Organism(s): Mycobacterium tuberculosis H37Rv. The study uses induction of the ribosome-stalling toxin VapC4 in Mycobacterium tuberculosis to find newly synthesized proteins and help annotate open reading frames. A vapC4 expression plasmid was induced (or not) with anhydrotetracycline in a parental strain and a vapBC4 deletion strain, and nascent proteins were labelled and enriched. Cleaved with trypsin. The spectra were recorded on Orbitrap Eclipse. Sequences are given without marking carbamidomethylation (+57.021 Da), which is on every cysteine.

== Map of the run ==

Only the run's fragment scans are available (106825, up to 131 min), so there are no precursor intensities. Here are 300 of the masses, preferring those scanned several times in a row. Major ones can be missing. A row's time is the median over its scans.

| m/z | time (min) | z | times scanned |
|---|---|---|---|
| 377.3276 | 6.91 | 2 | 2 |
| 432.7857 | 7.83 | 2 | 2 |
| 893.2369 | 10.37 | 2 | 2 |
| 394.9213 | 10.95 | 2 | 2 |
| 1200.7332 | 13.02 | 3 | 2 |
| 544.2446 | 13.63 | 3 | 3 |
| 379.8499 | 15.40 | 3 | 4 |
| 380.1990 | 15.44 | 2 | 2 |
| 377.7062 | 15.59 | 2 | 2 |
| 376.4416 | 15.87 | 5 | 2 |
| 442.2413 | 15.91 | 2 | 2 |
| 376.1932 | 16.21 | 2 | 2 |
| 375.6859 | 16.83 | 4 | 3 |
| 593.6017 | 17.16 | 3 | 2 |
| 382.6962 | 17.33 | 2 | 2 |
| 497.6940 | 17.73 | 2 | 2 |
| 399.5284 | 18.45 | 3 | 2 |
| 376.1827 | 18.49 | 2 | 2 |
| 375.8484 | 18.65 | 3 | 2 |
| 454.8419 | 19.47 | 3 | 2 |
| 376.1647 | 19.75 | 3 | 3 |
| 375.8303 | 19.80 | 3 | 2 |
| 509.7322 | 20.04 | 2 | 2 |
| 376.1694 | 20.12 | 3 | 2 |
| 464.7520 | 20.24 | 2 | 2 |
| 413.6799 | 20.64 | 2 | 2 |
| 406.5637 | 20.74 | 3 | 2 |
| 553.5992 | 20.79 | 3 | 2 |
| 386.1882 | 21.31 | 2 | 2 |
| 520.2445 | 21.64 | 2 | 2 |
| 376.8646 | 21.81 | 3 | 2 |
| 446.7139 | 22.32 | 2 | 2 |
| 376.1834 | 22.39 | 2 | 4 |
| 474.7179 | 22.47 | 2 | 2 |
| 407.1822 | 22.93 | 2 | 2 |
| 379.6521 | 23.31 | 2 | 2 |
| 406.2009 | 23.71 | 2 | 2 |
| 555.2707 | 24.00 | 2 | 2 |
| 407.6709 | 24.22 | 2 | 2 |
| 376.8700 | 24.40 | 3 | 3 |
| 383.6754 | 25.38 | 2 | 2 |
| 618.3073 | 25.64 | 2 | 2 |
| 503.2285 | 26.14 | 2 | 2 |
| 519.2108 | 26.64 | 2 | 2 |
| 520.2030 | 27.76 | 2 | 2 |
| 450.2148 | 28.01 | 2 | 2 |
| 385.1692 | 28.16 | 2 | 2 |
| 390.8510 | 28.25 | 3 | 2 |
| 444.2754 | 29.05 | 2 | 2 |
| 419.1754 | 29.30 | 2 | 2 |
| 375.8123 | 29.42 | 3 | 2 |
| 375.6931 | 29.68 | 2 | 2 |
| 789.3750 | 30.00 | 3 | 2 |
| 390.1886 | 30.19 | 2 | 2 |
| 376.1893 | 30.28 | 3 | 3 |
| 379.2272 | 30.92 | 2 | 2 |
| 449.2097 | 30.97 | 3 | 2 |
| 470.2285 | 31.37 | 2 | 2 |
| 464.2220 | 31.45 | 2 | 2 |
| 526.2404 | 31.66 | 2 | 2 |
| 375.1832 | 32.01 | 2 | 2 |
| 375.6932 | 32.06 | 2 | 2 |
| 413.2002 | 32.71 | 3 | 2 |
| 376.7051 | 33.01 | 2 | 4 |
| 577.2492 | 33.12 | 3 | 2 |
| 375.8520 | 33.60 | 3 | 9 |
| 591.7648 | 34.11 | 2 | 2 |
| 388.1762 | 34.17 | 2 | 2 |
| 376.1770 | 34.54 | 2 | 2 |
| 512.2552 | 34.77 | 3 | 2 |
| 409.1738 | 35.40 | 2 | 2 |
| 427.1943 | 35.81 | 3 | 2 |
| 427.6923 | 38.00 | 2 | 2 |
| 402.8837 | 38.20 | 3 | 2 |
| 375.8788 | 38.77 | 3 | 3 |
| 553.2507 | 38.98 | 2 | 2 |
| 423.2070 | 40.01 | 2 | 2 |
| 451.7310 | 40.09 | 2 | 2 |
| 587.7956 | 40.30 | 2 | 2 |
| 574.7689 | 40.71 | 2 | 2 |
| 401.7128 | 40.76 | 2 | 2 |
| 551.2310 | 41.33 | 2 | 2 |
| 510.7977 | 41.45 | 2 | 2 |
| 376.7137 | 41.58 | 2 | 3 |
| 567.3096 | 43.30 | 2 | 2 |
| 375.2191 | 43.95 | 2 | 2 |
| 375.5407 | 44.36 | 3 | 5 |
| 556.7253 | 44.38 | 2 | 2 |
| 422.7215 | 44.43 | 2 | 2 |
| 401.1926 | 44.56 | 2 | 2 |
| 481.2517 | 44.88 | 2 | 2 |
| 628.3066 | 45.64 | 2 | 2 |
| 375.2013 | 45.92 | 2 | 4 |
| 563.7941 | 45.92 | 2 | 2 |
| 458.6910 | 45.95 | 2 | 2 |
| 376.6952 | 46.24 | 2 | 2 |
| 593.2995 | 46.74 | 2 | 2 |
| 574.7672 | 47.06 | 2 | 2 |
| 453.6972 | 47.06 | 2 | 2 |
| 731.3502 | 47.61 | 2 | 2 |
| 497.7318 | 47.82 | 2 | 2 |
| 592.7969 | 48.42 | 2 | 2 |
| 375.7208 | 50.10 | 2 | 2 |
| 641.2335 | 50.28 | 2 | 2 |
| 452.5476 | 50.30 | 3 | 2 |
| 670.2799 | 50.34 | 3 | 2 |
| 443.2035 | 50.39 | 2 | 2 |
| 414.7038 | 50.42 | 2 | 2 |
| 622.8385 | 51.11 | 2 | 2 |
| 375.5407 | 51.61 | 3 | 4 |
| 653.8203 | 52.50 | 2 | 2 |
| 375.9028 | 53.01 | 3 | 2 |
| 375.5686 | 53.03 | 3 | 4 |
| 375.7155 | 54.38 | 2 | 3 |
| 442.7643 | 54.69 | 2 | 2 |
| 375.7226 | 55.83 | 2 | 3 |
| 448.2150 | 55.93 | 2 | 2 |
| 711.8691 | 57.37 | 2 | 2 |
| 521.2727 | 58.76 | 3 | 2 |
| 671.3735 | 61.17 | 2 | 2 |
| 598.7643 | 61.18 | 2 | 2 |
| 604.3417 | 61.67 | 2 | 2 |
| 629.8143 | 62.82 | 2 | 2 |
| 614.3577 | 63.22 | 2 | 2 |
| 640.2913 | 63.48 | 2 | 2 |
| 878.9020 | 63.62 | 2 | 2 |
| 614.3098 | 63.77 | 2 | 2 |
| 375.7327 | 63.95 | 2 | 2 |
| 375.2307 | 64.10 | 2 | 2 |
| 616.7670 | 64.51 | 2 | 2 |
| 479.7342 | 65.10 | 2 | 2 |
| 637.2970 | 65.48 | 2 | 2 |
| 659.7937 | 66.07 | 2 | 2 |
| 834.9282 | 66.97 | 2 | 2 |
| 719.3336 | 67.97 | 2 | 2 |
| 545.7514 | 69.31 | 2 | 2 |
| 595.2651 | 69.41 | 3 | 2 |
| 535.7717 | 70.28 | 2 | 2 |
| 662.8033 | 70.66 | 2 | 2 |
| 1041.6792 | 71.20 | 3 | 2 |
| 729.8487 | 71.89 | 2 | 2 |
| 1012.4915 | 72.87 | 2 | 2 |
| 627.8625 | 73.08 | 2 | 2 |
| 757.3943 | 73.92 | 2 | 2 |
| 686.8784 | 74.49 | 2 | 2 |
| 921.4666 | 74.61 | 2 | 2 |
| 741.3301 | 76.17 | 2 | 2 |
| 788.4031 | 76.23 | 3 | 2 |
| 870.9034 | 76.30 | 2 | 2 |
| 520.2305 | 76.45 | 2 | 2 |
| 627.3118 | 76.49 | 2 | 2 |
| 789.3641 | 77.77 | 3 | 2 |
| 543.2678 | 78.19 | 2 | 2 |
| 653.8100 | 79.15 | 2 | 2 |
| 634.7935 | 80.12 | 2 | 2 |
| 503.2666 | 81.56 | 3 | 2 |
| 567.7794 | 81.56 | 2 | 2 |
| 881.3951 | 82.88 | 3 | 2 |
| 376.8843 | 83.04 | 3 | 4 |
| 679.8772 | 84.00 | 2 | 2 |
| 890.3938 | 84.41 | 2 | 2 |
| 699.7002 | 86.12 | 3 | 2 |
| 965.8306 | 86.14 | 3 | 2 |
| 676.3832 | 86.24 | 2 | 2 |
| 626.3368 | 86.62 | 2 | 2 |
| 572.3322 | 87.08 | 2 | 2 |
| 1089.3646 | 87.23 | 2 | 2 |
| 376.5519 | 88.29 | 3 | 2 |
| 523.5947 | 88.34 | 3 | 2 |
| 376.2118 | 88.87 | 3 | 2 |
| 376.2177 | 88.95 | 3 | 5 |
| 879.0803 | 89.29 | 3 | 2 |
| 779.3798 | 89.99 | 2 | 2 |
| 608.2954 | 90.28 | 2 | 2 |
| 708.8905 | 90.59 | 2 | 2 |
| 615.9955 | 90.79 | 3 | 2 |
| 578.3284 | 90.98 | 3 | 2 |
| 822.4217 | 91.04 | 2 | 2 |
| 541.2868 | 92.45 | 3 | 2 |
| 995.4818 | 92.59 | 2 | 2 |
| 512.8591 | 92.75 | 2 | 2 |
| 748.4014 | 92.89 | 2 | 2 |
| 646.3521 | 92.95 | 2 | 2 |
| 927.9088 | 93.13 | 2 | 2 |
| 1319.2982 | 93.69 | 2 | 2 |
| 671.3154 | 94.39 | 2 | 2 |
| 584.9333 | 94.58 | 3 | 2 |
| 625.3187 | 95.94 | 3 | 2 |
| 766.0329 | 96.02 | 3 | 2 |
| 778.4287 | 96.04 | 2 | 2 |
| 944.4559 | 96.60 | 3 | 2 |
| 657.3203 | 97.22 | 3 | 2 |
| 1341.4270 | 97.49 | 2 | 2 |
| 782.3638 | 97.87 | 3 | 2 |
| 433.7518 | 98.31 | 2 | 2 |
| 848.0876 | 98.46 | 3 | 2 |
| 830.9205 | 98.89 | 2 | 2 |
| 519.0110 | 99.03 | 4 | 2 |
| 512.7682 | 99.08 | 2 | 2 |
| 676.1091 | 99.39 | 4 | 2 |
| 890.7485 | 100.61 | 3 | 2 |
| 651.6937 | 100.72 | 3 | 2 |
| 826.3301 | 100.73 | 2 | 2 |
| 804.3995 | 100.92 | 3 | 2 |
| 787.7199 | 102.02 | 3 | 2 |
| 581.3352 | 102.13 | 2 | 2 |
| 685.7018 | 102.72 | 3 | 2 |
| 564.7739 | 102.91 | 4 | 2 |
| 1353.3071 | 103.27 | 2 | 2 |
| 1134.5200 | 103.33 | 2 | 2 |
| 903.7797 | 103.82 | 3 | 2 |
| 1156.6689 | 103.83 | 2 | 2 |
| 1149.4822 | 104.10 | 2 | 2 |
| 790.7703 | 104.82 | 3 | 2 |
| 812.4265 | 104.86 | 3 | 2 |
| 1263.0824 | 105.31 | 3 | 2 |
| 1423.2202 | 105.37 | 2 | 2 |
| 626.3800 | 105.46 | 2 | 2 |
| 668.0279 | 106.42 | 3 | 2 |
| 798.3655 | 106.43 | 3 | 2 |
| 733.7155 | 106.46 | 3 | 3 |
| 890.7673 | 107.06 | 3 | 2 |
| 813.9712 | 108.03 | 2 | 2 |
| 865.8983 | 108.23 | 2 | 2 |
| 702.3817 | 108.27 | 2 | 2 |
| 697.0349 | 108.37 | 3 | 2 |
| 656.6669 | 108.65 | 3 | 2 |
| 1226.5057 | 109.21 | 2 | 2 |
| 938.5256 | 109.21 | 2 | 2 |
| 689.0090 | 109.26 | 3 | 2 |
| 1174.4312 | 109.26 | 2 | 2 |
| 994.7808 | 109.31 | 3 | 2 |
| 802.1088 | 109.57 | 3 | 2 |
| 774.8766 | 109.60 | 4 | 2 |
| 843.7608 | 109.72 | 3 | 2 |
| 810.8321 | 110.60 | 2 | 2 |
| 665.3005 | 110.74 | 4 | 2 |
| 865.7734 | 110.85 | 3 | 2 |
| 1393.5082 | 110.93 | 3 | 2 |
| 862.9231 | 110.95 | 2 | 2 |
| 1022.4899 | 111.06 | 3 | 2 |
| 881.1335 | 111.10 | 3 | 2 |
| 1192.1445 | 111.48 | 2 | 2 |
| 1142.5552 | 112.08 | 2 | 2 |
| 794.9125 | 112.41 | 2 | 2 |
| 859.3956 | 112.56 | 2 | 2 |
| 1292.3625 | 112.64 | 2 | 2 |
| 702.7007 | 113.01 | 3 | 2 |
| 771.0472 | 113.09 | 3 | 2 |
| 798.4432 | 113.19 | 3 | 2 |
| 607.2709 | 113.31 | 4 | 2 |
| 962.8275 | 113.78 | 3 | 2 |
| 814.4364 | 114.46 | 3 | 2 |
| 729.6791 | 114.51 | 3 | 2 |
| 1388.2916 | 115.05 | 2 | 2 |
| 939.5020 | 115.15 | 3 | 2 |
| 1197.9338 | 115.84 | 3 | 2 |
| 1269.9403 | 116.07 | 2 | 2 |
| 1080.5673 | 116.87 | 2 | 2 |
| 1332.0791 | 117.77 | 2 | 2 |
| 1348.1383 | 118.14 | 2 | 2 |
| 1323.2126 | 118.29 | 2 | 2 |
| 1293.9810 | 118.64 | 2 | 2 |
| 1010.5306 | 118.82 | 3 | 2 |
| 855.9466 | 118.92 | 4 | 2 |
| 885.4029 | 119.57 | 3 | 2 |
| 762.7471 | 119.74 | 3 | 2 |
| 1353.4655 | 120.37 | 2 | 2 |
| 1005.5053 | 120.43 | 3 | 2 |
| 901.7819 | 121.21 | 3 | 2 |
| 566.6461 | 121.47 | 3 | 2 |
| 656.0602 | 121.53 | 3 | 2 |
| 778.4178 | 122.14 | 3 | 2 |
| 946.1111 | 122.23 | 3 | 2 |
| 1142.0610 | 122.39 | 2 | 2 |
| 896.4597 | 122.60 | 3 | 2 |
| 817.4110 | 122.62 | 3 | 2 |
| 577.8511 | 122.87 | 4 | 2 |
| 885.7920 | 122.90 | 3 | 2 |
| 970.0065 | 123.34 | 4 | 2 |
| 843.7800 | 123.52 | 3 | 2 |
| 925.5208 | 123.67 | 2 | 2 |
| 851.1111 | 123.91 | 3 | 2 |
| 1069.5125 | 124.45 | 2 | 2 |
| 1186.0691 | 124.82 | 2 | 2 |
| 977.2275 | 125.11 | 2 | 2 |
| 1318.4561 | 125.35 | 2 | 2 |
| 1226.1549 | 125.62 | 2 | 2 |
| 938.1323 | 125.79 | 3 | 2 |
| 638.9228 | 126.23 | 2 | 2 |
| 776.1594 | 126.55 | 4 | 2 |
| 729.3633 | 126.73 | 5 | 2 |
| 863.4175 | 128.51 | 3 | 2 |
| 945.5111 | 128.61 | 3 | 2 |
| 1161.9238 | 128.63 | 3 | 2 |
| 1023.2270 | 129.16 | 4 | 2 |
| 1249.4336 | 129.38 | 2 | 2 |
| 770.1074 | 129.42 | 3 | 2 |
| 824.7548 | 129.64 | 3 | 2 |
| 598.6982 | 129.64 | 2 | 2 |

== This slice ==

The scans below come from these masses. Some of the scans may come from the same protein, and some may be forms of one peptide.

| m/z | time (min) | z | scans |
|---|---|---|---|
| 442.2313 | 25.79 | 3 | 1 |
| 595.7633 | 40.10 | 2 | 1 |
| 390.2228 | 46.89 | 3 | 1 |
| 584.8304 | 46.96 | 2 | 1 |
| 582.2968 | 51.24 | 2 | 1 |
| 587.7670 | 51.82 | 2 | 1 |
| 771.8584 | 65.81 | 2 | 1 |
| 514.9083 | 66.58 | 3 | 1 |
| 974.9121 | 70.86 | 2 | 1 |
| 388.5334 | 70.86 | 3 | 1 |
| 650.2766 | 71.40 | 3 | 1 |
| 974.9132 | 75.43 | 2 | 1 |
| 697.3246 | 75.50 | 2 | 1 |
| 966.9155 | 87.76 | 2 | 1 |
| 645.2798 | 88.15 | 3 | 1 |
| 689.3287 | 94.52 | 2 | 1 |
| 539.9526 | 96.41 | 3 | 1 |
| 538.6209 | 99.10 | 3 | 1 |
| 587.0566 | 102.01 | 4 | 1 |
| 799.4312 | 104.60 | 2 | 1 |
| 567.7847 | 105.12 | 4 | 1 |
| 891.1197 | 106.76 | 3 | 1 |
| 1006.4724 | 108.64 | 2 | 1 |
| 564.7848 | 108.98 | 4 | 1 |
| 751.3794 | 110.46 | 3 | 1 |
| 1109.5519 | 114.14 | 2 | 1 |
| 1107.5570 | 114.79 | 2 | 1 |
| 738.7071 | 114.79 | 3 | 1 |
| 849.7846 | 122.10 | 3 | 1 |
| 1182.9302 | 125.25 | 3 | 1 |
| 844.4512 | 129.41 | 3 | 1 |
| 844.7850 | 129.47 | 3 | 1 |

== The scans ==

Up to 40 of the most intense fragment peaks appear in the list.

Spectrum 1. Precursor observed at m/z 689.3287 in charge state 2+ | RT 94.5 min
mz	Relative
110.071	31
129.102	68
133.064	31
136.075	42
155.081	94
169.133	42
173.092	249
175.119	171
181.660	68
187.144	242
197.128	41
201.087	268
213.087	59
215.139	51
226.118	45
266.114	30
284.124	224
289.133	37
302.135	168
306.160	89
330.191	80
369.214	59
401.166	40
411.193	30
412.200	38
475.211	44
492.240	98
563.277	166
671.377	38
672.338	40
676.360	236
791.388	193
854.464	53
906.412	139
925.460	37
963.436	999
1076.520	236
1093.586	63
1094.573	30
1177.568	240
Call: AETLGDDIAWMR (confidence 0.99)
Assignments: y8 (963.44), b2 (201.09), a2 (173.09), int TL-CO (187.14), y10 (1177.57), y5 (676.36), y9 (1076.52), b3-H2O (284.12), y6 (791.39), y1 (175.12), b3 (302.14), y4 (563.28), y7 (906.41), y3 (492.24), y2 (306.16), int TL (215.14), y3-NH3 (475.21), int TL-H2O (197.13), int LGDD (401.17), y2-NH3 (289.13)

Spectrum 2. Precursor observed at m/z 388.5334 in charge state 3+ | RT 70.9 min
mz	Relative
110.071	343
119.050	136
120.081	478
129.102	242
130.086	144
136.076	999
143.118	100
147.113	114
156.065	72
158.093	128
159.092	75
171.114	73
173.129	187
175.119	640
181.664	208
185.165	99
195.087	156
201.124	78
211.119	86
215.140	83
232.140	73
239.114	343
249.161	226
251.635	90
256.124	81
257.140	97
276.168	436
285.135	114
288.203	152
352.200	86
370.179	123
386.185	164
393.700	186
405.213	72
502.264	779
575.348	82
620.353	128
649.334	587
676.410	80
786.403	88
Call: YITHFPETR (confidence 0.99)
Assignments: Imm-Y (136.08), y4 (502.26), y1 (175.12), y5 (649.33), Imm-F (120.08), y2 (276.17), Imm-H (110.07), int TH (239.11), a2 (249.16), y6²⁺ (393.70), int THF (386.19), y1-NH3 (158.09), int HF (285.14), int HF-CO (257.14), y4²⁺ (251.64), y6 (786.40), int TH-CO (211.12), int ITH (352.20), int IT (215.14), y3 (405.21)

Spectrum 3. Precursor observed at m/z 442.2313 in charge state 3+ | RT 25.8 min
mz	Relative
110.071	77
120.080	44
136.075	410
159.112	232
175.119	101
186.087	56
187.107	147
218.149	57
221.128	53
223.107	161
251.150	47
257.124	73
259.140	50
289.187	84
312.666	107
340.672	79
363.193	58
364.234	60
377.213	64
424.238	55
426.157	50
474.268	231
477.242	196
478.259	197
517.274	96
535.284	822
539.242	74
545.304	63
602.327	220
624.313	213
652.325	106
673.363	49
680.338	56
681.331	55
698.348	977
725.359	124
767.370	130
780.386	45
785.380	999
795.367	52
Call: IIHCGAAGAGQAAK (confidence 0.90)
Assignments: y5 (474.27), y7 (602.33), b6 (652.33), y3 (289.19), Imm-H (110.07), y6 (545.30), b3 (364.23), y2 (218.15), y8 (673.36), b8 (780.39)
Looks chimeric with: VSYGTTTR, 2+, precursor 442.73. Ions: y1 (175.12), b2 (187.11), y3 (377.21), y4 (478.26), y5 (535.28), y6 (698.35), y7 (785.38)

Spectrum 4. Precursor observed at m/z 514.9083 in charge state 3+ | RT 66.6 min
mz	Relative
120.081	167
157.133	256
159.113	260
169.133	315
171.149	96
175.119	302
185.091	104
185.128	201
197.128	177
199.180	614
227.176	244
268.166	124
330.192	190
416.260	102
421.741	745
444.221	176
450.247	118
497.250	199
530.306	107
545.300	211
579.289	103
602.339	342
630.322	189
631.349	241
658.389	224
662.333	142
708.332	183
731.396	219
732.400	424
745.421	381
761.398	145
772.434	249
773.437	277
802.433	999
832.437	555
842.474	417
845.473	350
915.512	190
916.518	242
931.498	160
Call: VVFTDGSEEEFQR (confidence 0.90)
Assignments: y1 (175.12), y5 (708.33), Imm-F (120.08), y3 (450.25), y4 (579.29), a2 (171.15)

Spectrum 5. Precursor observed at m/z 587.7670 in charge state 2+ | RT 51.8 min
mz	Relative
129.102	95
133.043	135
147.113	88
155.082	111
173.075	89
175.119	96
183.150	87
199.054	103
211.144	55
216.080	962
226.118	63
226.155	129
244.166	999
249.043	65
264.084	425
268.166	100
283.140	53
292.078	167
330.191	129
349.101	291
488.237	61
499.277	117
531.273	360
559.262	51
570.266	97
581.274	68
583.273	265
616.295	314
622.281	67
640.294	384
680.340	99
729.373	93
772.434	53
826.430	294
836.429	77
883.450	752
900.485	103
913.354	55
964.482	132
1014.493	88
Call: CMGPLGAEDPK (confidence 0.99)
Assignments: y2 (244.17), y9 (883.45), a2 (264.08), y6 (616.30), y8 (826.43), b3 (349.10), int PLGAED (583.27), b2 (292.08), a1 (133.04), y2-H2O (226.16), int GP (155.08), int GPL (268.17), y1-H2O (129.10), y7 (729.37), y10 (1014.49), y1 (147.11), int PL-CO (183.15), y4 (488.24), b9-H2O (913.35), int PL (211.14)

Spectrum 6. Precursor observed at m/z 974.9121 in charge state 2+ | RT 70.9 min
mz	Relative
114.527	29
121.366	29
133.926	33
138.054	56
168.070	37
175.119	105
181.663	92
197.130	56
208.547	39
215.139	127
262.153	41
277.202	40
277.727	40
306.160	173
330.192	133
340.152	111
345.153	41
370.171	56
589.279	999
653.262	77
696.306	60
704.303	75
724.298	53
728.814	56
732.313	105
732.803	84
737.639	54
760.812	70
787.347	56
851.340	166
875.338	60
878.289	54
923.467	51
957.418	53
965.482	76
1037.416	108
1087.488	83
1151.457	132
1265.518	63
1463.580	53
Call: EIDAGPTNNWM[Oxidation]DPGEMR (confidence 0.99)
Assignments: y5 (589.28), y2 (306.16), y7 (851.34), y9 (1151.46), a2 (215.14), b3-H2O (340.15), y8 (1037.42), y1 (175.12), y12²⁺ (732.31), y6 (704.30), y13²⁺ (760.81), y10 (1265.52), y7-CH4SO (787.35), int GPTN (370.17), y13-CH4SO²⁺ (728.81), y12 (1463.58)

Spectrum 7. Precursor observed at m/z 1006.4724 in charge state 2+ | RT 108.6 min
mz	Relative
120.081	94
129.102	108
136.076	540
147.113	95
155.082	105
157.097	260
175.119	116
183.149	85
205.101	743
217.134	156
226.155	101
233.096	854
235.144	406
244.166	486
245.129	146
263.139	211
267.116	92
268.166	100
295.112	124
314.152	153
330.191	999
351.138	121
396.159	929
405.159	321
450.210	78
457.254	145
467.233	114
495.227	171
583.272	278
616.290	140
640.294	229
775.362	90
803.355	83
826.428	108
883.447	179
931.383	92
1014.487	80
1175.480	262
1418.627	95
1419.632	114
Compared with scan 5, this peptide measures about 837.41 Da heavier. Shared peaks include that scan's y1, y2, y6, y8, y9 and y10.
Call: TMYVVPFCMGPLGAEDPK (confidence 0.99)
Assignments: b3 (396.16), b2 (233.10), a2 (205.10), Imm-Y (136.08), y2 (244.17), int YV-CO (235.14), int PFC (405.16), int PLGAED (583.27), int YV (263.14), y9 (883.45), b4 (495.23), int PF-CO (217.13), int PF (245.13), y6 (616.29), int MY (295.11), a4 (467.23), y13+i (1419.63), y1-H2O (129.10), y8 (826.43), int GP (155.08), y2-H2O (226.16), int GPL (268.17), y13 (1418.63), y1 (147.11), Imm-F (120.08), int MY-CO (267.12), y10 (1014.49)

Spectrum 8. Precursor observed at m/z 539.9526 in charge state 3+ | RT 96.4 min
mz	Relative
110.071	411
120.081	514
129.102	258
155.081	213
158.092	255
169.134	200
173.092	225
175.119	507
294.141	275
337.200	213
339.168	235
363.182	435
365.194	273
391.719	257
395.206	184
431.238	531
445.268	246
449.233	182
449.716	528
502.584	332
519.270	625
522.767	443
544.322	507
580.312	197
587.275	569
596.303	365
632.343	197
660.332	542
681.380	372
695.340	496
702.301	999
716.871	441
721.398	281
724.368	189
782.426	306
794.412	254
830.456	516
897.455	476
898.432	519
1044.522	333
Call: TNLAM[Oxidation]LQPTIPGW[Trp->Kynurenin]R (confidence 0.40)
Assignments: y4 (519.27), b6 (660.33), y7 (830.46), y1 (175.12), y2 (365.19), y1-NH3 (158.09), y5 (632.34)

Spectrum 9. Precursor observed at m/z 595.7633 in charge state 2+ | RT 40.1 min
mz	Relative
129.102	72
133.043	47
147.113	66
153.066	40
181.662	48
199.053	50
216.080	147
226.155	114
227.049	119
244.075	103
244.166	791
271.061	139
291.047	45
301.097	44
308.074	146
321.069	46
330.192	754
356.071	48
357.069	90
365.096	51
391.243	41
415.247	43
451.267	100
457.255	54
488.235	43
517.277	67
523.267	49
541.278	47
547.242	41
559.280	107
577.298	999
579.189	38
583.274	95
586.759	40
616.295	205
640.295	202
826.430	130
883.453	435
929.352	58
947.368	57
Against scan 5, the neutral mass is about 15.99 Da heavier. The peaks in common include that scan's y1, y2, y4, y6, y8 and y9. Shifted by that mass: that scan's b2 to 308.07, b3 to 365.10.
Call: CM[Oxidation]GPLGAEDPK (confidence 0.99)
Assignments: y2 (244.17), y9 (883.45), y6 (616.30), b2 (308.07), y8 (826.43), y2-H2O (226.16), y5 (559.28), b2-CH4SO (244.08), int PLGAED (583.27), y1-H2O (129.10), y1 (147.11), b9-H2O (929.35), b9 (947.37), b3 (365.10), a1 (133.04), b3-CH4SO (301.10), y4 (488.24), prec-H2O²⁺ (586.76)

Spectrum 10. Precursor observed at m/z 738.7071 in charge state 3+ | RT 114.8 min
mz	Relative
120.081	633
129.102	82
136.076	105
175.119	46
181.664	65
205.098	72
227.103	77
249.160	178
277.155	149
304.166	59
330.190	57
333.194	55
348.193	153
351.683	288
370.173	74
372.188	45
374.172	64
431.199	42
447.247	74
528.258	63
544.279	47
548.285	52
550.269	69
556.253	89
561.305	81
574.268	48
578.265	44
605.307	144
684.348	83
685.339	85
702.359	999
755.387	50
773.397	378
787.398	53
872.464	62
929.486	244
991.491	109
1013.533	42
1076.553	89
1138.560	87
Call: LYAVNPEFGFFGVAPGTNWK (confidence 0.99)
Assignments: y6 (702.36), Imm-F (120.08), y7 (773.40), y6²⁺ (351.68), y9 (929.49), a2 (249.16), b3 (348.19), b2 (277.16), y5 (605.31), b9 (991.49), Imm-Y (136.08), int PGTNW (556.25), y10 (1076.55), b10 (1138.56), y6-NH3 (685.34), y6-H2O (684.35), y1-H2O (129.10), b5 (561.31), int PE (227.10), int PGTN (370.17), int FG (205.10), int PEF (374.17), y8 (872.46), int FGV (304.17), y2 (333.19), b7 (787.40), y4 (548.29), y7-H2O (755.39), b5-NH3 (544.28), int PEFGF (578.27)

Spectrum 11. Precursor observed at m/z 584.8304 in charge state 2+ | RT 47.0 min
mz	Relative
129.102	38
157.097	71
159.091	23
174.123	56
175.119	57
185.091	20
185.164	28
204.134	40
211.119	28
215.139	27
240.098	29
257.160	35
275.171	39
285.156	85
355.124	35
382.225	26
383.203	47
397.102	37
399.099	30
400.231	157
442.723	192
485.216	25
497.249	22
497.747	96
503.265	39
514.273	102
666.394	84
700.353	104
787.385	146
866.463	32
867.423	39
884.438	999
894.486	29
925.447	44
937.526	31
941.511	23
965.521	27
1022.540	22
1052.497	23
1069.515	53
Call: ARPVLEPMAGK (confidence 0.90)
Assignments: b6 (666.39), y2 (204.13), y5 (503.27), y3 (275.17), y1-H2O (129.10), y3-H2O (257.16), a9 (937.53), b8 (894.49), b2-NH3 (211.12), b9 (965.52), b7²⁺ (382.23), y9 (941.51), b10 (1022.54)
Looks chimeric with: VGQPSWNPQR, 2+, precursor 584.80. Ions: b2 (157.10), y1 (175.12), b3 (285.16), y3 (400.23), y4 (514.27), y5 (700.35), y6 (787.39), y7 (884.44), y9 (1069.52)

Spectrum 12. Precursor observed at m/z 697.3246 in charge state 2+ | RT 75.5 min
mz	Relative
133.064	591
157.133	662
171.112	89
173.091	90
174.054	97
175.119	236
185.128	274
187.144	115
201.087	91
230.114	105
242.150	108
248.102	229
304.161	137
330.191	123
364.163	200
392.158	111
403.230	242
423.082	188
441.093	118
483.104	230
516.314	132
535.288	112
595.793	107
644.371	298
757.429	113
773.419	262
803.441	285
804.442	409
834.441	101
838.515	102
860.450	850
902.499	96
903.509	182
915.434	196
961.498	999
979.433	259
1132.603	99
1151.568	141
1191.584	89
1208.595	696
Compared with scan 1, this peptide measures about 15.99 Da heavier. The peaks in common include that scan's b2 and y1. Shifted by that mass: scan 1's y8 to 979.43.
Call: AETLGDDIAWM[Oxidation]R (confidence 0.90)
Assignments: y8 (979.43), y1 (175.12), y8-CH4SO (915.43), b2 (201.09), a2 (173.09)

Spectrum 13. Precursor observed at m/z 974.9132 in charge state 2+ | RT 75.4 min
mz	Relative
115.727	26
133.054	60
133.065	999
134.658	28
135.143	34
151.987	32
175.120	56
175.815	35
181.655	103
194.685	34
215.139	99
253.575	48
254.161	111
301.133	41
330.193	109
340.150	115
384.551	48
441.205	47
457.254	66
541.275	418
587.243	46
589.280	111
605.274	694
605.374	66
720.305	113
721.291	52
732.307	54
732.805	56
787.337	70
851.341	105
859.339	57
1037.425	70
The same precursor as scan 6, but 5 min later. A modification may sit on another residue here, which would move the fragments between the two sites. The peaks in common include that scan's y1, y7, y8 and y12²⁺.
Call: EIDAGPTNNWMDPGEM[Oxidation]R (confidence 0.90)
Assignments: y5 (605.27), y5-CH4SO (541.28), b3-H2O (340.15), y6 (720.31), y7 (851.34), a2 (215.14), y14-H2O²⁺ (787.34), y8 (1037.43), y1 (175.12), y12²⁺+i (732.81), y12²⁺ (732.31)

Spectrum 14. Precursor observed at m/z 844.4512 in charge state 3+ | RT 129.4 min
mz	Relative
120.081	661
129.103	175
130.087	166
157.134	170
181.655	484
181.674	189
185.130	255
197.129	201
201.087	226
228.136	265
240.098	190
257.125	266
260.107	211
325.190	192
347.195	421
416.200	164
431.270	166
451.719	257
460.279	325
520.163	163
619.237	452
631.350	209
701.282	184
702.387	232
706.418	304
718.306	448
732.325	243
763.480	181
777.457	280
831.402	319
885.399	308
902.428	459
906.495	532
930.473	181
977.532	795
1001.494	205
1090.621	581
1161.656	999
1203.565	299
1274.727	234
Call: VCNNMVLAVQQIAIAEAFVLAEK (confidence 0.99)
Assignments: y11 (1161.66), y9 (977.53), Imm-F (120.08), y10 (1090.62), y8 (906.50), b8 (902.43), b5 (619.24), b6 (718.31), y3 (347.20), y4 (460.28), b7 (831.40), b8-NH3 (885.40), y6 (706.42), y7 (777.46), int QQ (257.13), int VQ (228.14), int LA (185.13), y12 (1274.73), int AE (201.09), b2 (260.11), b9 (1001.49), b6-NH3 (701.28), y1-H2O (129.10), int LA-CO (157.13), y1-NH3 (130.09), int AFVL (431.27), int CNNM (520.16)

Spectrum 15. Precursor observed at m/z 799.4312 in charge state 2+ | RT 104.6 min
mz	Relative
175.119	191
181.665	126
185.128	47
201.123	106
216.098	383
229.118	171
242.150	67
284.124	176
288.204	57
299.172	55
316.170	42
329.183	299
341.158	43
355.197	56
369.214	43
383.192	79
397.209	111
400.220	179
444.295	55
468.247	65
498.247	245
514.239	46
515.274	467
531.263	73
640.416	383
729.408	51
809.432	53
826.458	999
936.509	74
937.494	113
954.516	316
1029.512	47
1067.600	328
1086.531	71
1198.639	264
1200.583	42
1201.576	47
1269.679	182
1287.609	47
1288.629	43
Call: TNLAMLQPTIPGWR (confidence 0.99)
Assignments: y7 (826.46), y4 (515.27), b2 (216.10), y9 (1067.60), y8 (954.52), b3 (329.18), y10 (1198.64), y4-NH3 (498.25), y1 (175.12), y11 (1269.68), b4 (400.22), y8-NH3 (937.49), b4-NH3 (383.19), y8-H2O (936.51), b5 (531.26), int LQ (242.15), int NLA (299.17), y7-NH3 (809.43), y6 (729.41), int LA (185.13), b5-NH3 (514.24), int TIPG (369.21), int LAM (316.17)
Looks chimeric with: VEVSLPADLALSNGGGCDPVGVIR, 3+, precursor 799.08. Ions: b2 (229.12), y2 (288.20), y4 (444.30), y6 (640.42), y10 (1029.51), y11 (1086.53), y12 (1200.58), y13 (1287.61)

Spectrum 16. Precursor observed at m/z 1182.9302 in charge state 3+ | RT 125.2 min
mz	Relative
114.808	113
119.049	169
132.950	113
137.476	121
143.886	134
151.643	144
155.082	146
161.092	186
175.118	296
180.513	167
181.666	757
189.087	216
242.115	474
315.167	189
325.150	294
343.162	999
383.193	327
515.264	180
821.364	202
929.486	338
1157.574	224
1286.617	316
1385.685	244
Call: TSATIPGLDTAPTNHQGLLSWVEEVAELTQPDR (confidence 0.60)
Assignments: b4-H2O (343.16), b3-H2O (242.12), int PGLD (383.19), y11 (1286.62), y1 (175.12), y12 (1385.69), y10 (1157.57), b2 (189.09), a2 (161.09), int PG (155.08)

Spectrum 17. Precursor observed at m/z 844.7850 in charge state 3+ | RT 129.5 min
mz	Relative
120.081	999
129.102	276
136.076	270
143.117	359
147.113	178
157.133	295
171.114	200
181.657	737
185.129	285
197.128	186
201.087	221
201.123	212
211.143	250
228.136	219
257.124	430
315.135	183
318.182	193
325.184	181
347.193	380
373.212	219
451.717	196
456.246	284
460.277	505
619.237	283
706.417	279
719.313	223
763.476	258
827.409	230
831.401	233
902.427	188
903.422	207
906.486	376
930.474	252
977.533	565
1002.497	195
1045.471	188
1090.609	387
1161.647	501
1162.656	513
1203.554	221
Call: VCNNMVLAVQQIAIAEAFVLAEK at M+1 (confidence 0.99)
Assignments: Imm-F (120.08), y9 (977.53), y11+i (1162.66), y4 (460.28), y11 (1161.65), y10 (1090.61), y3 (347.19), y8 (906.49), b5 (619.24), y6 (706.42), y1-H2O (129.10), b7 (831.40), b8+i (903.42), int AFV (318.18), b8 (902.43), y1 (147.11)

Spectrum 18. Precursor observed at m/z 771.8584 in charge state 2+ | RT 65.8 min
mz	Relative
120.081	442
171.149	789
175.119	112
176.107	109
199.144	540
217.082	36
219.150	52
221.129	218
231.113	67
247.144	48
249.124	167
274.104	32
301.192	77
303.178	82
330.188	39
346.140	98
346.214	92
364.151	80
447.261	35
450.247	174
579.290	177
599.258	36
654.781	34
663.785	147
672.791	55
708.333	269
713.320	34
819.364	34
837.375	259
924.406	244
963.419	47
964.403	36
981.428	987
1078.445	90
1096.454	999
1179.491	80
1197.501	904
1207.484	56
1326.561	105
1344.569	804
Same neutral mass as scan 4, in a different charge state. Shared peaks include that scan's y1, y3, y4 and y5.
Call: VVFTDGSEEEFQR (confidence 0.99)
Assignments: y9 (1096.45), y8 (981.43), y10 (1197.50), y11 (1344.57), a2 (171.15), b2 (199.14), Imm-F (120.08), y5 (708.33), y6 (837.38), y7 (924.41), int FT-CO (221.13), y4 (579.29), y3 (450.25), int FT (249.12), y11-H2O²⁺ (663.79), y1 (175.12), y11-H2O (1326.56), int FTD-H2O (346.14), b3 (346.21), y9-H2O (1078.45), y2 (303.18), int FTD (364.15), y10-H2O (1179.49), int FT-H2O (231.11), y11²⁺ (672.79), int VF-CO (219.15), int VF (247.14), y8-H2O (963.42), y8-NH3 (964.40), int TD (217.08), y10²⁺ (599.26), b4 (447.26), y6-H2O (819.36), y12-H2O²⁺ (713.32), int TDG (274.10)

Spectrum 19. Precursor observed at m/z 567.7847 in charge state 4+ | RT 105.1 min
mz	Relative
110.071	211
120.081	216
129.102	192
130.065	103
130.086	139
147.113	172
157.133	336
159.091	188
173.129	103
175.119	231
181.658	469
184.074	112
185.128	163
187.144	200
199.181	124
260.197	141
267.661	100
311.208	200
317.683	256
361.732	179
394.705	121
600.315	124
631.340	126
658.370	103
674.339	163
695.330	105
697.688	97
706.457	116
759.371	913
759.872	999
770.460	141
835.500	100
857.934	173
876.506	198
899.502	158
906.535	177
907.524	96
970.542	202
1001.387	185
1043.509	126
Call: IASAM[Oxidation]AHDEGWLAEHM[Oxidation]LILK (confidence 0.90)
Assignments: a2 (157.13), Imm-H (110.07), y8 (970.54), y3²⁺ (187.14), y1-H2O (129.10), Imm-W (159.09), y8-CH4SO (906.54), y1 (147.11), b2 (185.13), y7 (899.50), y6 (770.46), y2 (260.20), y1-NH3 (130.09), y6-CH4SO (706.46), y18³⁺ (695.33), y7-CH4SO (835.50)

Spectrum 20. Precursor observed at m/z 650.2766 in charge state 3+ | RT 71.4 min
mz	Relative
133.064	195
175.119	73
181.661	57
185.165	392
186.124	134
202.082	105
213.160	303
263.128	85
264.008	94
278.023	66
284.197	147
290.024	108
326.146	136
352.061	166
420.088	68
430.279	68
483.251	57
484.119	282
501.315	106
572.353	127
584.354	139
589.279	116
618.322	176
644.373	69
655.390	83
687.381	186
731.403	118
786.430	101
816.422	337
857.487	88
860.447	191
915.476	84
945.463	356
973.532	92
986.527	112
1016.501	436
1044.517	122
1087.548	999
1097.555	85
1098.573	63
Call: EIDAGPTNNWM[Oxidation]DPGEMR (confidence 0.60)
Assignments: y5 (589.28), y1 (175.12)
Looks chimeric with: VLAAEEDAAALAR, 2+, precursor 650.35. Ions: b2 (213.16), b3 (284.20), y4 (430.28), y5 (501.32), y6 (572.35), y7 (687.38), y8 (816.42), y9 (945.46), y10 (1016.50)

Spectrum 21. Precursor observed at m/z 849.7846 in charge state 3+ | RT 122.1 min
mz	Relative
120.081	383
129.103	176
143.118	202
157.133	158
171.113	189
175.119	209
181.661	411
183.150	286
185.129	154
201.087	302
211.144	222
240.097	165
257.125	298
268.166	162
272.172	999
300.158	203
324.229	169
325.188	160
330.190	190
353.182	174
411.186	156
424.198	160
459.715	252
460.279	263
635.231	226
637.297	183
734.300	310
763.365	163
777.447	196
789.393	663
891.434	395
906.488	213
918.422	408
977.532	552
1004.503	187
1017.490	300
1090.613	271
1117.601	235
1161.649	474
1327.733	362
Against scan 14, this peptide measures about 16.00 Da heavier. Recurring here: scan 14's y4, y7, y8, y9, y10 and y11. Moved by the same mass: that scan's b5 to 635.23, b6 to 734.30, b8 to 918.42, b9 to 1017.49.
Call: VCNNM[Oxidation]VLAVQQIAIAEAFVLAEK (confidence 0.90)
Assignments: y9 (977.53), y11 (1161.65), b8 (918.42), Imm-F (120.08), b6 (734.30), b9 (1017.49), y10 (1090.61), y4 (460.28), b5 (635.23), y8 (906.49), y7 (777.45), y1-H2O (129.10)

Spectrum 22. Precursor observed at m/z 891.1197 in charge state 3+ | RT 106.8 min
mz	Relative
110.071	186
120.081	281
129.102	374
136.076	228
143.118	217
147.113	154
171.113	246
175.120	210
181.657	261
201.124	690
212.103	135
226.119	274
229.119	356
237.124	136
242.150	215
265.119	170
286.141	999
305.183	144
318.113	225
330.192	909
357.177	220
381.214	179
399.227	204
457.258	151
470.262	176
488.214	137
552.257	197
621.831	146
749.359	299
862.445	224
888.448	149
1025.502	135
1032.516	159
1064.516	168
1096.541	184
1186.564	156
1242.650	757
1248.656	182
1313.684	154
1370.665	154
Call: DLGLAMDAVAATGATAPLGSHAADIYAK (confidence 0.90)
Assignments: b3 (286.14), y12 (1242.65), a2 (201.12), y1-H2O (129.10), b2 (229.12), int LG (171.11), Imm-Y (136.08), int AMD (318.11), int DAVA (357.18), int LG-CO (143.12), int GLA (242.15), b4 (399.23), Imm-H (110.07), y3 (381.21), b5 (470.26), y10 (1032.52), y1 (147.11), y13 (1313.68), y8 (888.45), y12²⁺ (621.83)

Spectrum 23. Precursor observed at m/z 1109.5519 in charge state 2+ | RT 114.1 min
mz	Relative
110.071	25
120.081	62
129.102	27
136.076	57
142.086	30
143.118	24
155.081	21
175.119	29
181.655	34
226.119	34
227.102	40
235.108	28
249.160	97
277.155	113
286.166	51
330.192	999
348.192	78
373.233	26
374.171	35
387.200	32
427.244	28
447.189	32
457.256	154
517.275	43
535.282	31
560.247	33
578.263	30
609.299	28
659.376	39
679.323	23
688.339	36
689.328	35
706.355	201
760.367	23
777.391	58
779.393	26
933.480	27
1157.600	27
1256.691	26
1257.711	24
Call: LYAVNPEFGFFGVAPGTNW[Trp->Kynurenin]K (confidence 0.35)
Assignments: y6 (706.36), b2 (277.16), a2 (249.16), b3 (348.19), Imm-F (120.08), y7 (777.39), Imm-Y (136.08), y6-H2O (688.34), int PEF (374.17), y6-NH3 (689.33), int APG (226.12), int PGTNW[Trp->Kynurenin] (560.25), int PEFGF (578.26), y5 (609.30), y1-H2O (129.10), y9 (933.48), y7-NH3 (760.37)

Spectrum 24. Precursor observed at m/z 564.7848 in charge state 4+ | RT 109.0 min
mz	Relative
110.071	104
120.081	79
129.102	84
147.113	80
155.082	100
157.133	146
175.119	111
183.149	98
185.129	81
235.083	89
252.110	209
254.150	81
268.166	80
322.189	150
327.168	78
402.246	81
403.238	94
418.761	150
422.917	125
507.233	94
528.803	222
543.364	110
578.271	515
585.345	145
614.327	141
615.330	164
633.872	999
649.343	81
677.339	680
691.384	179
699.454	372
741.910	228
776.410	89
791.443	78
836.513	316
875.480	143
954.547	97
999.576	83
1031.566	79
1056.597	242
Call: IASAM[Oxidation]AHDEGW[Trp->Kynurenin]LAEHMLILK (confidence 0.30)
Assignments: a2 (157.13), Imm-H (110.07), y8 (954.55), y1-H2O (129.10), b3-H2O (254.15), y11-NH3²⁺ (649.34), b2 (185.13), y1 (147.11)

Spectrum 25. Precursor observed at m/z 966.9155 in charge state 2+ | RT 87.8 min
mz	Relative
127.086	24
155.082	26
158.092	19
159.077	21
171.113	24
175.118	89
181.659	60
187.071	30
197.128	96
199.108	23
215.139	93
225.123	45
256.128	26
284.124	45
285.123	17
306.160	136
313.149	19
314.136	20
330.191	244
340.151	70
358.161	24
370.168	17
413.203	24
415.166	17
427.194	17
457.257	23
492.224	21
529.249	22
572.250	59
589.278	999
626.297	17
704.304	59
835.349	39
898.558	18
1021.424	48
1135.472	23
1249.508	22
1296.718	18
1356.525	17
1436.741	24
Against scan 6, this peptide measures about 15.99 Da lighter. Recurring here: that scan's y1, y2, y5 and y6. Shifted by that mass: that scan's y7 to 835.35, y8 to 1021.42, y9 to 1135.47, y10 to 1249.51.
Call: EIDAGPTNNWMDPGEMR (confidence 0.99)
Assignments: y5 (589.28), y2 (306.16), a2 (215.14), y1 (175.12), b3-H2O (340.15), y5-NH3 (572.25), y6 (704.30), y8 (1021.42), int PGE (284.12), b2-H2O (225.12), y7 (835.35), int DA (187.07), int GP (155.08), int GPT (256.13), int PT-CO (171.11), b3 (358.16), int GP-CO (127.09), y9 (1135.47), int PT (199.11), y10 (1249.51), y4 (492.22), int DA-CO (159.08), y1-NH3 (158.09), int PTN (313.15), int PTNN (427.19), int PGEM (415.17)

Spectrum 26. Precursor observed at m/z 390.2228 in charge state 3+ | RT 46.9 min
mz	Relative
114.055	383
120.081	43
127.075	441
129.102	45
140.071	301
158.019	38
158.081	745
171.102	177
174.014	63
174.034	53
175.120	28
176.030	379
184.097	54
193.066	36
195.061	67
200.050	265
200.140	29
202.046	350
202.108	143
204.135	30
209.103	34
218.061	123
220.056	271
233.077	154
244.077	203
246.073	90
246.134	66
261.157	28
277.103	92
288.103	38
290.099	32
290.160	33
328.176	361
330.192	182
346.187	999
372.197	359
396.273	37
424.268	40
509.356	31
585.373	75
Call: ARPVLEPMAGK (confidence 0.60)
Assignments: y1-H2O (129.10), b4 (424.27), a4 (396.27), y2 (204.14)

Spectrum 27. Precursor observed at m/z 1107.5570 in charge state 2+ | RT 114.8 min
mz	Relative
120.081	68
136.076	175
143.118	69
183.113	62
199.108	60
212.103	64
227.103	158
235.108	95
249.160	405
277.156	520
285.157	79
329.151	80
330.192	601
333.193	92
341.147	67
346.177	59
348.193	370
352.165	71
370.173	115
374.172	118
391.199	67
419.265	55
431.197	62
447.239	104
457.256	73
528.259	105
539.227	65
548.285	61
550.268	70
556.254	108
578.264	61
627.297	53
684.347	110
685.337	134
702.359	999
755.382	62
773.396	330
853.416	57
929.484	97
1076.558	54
The same neutral mass as scan 10, at another charge and at about the same time. The peaks in common include scan 10's b2, b3, y2, y4, y6, y7, y9 and y10.
Call: LYAVNPEFGFFGVAPGTNWK (confidence 0.90)
Assignments: y6 (702.36), b2 (277.16), a2 (249.16), b3 (348.19), y7 (773.40), Imm-Y (136.08), int PE (227.10), y6-NH3 (685.34), int PEF (374.17), int PGTN (370.17), y6-H2O (684.35), int PGTNW (556.25), y3 (447.24), y9 (929.48), int YA (235.11), y2 (333.19), int AVN (285.16), int FGF (352.17), Imm-F (120.08), int NPE (341.15), int NP (212.10), y7-H2O (755.38), int PEFG (431.20), y4 (548.29), int PEFGF (578.26), int PE-CO (199.11), y10 (1076.56)

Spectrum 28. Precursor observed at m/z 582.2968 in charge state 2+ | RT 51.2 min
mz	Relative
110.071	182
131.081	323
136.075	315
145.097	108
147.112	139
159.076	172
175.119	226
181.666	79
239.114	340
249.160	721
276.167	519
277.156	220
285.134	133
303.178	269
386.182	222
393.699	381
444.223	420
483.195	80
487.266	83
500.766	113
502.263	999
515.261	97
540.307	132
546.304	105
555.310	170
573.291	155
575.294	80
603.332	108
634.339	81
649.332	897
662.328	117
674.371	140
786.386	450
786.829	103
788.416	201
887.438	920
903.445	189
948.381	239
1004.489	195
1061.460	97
Same neutral mass as scan 2, in a different charge state, but 20 min earlier. The peaks in common include scan 2's y1, y2, y4, y5, y6 and y6²⁺.
Call: YITHFPETR (confidence 0.99)
Assignments: y4 (502.26), y7 (887.44), y5 (649.33), a2 (249.16), y2 (276.17), y6 (786.39), y7²⁺ (444.22), y6²⁺ (393.70), int TH (239.11), Imm-Y (136.08), y1 (175.12), int THF (386.18), b2 (277.16), Imm-H (110.07), prec-H2O²⁺ (573.29), int HF (285.13), b5 (662.33), y8²⁺ (500.77), b4 (515.26), a4 (487.27), a5 (634.34)
Looks chimeric with: SATDNADDLIK, 2+, precursor 581.78. Ions: y1 (147.11), b2 (159.08), y5 (603.33), y6 (674.37), y7 (788.42), y8 (903.45), y9 (1004.49)

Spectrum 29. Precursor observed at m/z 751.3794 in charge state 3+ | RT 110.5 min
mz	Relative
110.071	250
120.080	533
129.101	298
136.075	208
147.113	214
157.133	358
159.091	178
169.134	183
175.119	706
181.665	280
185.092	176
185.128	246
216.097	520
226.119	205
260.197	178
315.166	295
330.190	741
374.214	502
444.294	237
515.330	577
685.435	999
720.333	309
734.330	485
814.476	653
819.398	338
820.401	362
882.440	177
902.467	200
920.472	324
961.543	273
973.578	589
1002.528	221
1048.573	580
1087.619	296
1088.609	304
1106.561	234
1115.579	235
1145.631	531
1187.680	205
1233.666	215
Call: IASAMAHDEGWLAEHM[Oxidation]LILK (confidence 0.30); else IASAM[Oxidation]AHDEGWLAEHMLILK (confidence 0.30)
Positional isomers that this scan does not fully resolve.
Assignments under the best match: a2 (157.13), y1-H2O (129.10), Imm-H (110.07), b2 (185.13), y1 (147.11), Imm-W (159.09), y2 (260.20)
Looks chimeric with: KFDVIESTVSPSFEGIAAVVR, 3+, precursor 751.07. Ions: y1 (175.12), y4 (444.29), y5 (515.33), y7 (685.44), y8 (814.48), b8 (920.47), y9 (961.54), y10 (1048.57), y11 (1145.63)

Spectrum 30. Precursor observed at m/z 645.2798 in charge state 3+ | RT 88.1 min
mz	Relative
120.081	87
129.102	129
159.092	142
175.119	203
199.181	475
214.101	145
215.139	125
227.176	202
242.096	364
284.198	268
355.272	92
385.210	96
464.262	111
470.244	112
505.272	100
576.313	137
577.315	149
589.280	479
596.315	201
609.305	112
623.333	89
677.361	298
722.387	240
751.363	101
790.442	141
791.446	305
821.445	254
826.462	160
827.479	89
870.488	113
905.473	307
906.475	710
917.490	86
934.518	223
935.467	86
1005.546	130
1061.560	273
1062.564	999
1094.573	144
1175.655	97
Call: EIDAGPTNNWMDPGEMR at M+1 (confidence 0.55)
Assignments: y5 (589.28), y1 (175.12), Imm-W (159.09), a2 (215.14)

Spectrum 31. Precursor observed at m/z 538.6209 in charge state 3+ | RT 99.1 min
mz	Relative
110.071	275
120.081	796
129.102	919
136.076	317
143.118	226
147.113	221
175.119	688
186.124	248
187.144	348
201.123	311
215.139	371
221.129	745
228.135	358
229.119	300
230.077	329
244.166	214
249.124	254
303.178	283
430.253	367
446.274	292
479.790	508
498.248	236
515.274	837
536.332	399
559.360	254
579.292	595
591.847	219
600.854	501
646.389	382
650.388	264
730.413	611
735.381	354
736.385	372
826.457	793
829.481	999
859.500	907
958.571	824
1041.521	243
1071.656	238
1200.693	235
Against scan 15, this peptide measures about 15.99 Da heavier. Shared peaks include scan 15's y1, y4 and y7.
Call: TNLAM[Oxidation]LQPTIPGWR (confidence 0.60)
Assignments: y4 (515.27), y7 (826.46), y1 (175.12), y4-NH3 (498.25)
Looks chimeric with: GVINVNEEVEIVGIRPSTTK, 4+, precursor 539.30. Ions: y1 (147.11), y8 (859.50), y9 (958.57), y10 (1071.66), y11 (1200.69)

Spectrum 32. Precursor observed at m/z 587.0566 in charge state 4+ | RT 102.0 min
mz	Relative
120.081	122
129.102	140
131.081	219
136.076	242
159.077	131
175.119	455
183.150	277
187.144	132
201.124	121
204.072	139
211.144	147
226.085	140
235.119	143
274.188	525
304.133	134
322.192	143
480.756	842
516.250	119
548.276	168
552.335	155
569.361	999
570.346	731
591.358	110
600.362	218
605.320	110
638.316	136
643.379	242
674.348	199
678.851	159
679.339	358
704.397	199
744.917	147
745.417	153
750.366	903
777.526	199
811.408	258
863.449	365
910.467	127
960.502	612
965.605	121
Call: EVHALAESHGMLQLDAPVSGGVK (confidence 0.60)
Assignments: y7 (643.38), y7²⁺ (322.19), y1-H2O (129.10), b12²⁺ (638.32), a2 (201.12), b10²⁺ (516.25)

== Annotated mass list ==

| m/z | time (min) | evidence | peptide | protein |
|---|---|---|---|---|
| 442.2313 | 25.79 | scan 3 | IIHCGAAGAGQAAK | mmsB |
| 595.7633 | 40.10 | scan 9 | CM[Oxidation]GPLGAEDPK | pckG |
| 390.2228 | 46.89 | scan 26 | ARPVLEPMAGK (uncertain) | mmsB, if the peptide is right |
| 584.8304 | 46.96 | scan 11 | ARPVLEPMAGK | mmsB |
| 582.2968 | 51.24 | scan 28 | YITHFPETR | pckG |
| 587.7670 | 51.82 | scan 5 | CMGPLGAEDPK | pckG |
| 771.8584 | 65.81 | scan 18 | VVFTDGSEEEFQR | pckG |
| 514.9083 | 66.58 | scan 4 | VVFTDGSEEEFQR | pckG |
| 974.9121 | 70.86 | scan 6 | EIDAGPTNNWM[Oxidation]DPGEMR | pckG |
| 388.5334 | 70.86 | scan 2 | YITHFPETR | pckG |
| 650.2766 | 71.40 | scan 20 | EIDAGPTNNWM[Oxidation]DPGEMR (uncertain) | pckG, if the peptide is right |
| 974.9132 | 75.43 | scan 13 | EIDAGPTNNWMDPGEM[Oxidation]R | pckG |
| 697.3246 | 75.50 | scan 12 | AETLGDDIAWM[Oxidation]R | pckG |
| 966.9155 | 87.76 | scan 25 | EIDAGPTNNWMDPGEMR | pckG |
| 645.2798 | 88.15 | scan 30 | EIDAGPTNNWMDPGEMR at M+1 (uncertain) | pckG, if the peptide is right |
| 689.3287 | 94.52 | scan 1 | AETLGDDIAWMR | pckG |
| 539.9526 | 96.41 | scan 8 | TNLAM[Oxidation]LQPTIPGW[Trp->Kynurenin]R (only a guess) | pckG, if the peptide is right |
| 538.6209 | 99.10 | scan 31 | TNLAM[Oxidation]LQPTIPGWR (uncertain) | pckG, if the peptide is right |
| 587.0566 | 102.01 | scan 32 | EVHALAESHGMLQLDAPVSGGVK (uncertain) | mmsB, if the peptide is right |
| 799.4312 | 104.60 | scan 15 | TNLAMLQPTIPGWR | pckG |
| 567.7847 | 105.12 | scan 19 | IASAM[Oxidation]AHDEGWLAEHM[Oxidation]LILK | pckG |
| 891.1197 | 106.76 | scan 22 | DLGLAMDAVAATGATAPLGSHAADIYAK | mmsB |
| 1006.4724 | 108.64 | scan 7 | TMYVVPFCMGPLGAEDPK | pckG |
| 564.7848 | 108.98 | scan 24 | IASAM[Oxidation]AHDEGW[Trp->Kynurenin]LAEHMLILK (only a guess) | pckG, if the peptide is right |
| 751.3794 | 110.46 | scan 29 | IASAMAHDEGWLAEHM[Oxidation]LILK (only a guess) | pckG, if the peptide is right |
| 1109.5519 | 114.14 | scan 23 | LYAVNPEFGFFGVAPGTNW[Trp->Kynurenin]K (only a guess) | pckG, if the peptide is right |
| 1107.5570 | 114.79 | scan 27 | LYAVNPEFGFFGVAPGTNWK | pckG |
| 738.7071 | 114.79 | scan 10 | LYAVNPEFGFFGVAPGTNWK | pckG |
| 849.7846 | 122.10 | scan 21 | VCNNM[Oxidation]VLAVQQIAIAEAFVLAEK | mmsB |
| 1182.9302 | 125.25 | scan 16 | TSATIPGLDTAPTNHQGLLSWVEEVAELTQPDR (uncertain) | pckG, if the peptide is right |
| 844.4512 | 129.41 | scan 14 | VCNNMVLAVQQIAIAEAFVLAEK | mmsB |
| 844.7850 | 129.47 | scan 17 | VCNNMVLAVQQIAIAEAFVLAEK at M+1 | mmsB |

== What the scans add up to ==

- Scans 1, 2, 4, 5, 6, 7, 9, 10, 12, 13, 15, 18, 19, 25, 27 and 28: 9 peptides of Phosphoenolpyruvate carboxykinase [GTP] (pckG, P9WIH3). These scans cover residues 35-47, 93-109, 124-141, 203-211, 235-254, 276-301 and 308-327 of its 606 residues. Scans 8, 16, 20, 23, 24, 29, 30 and 31 may belong here too.
- Scans 3, 11, 14, 17, 21 and 22: 4 peptides of Probable 3-hydroxyisobutyrate dehydrogenase (mmsB, P9WNY5). These scans cover residues 144-191 and 244-271 of its 294 residues. Scans 26 and 32 may belong here too.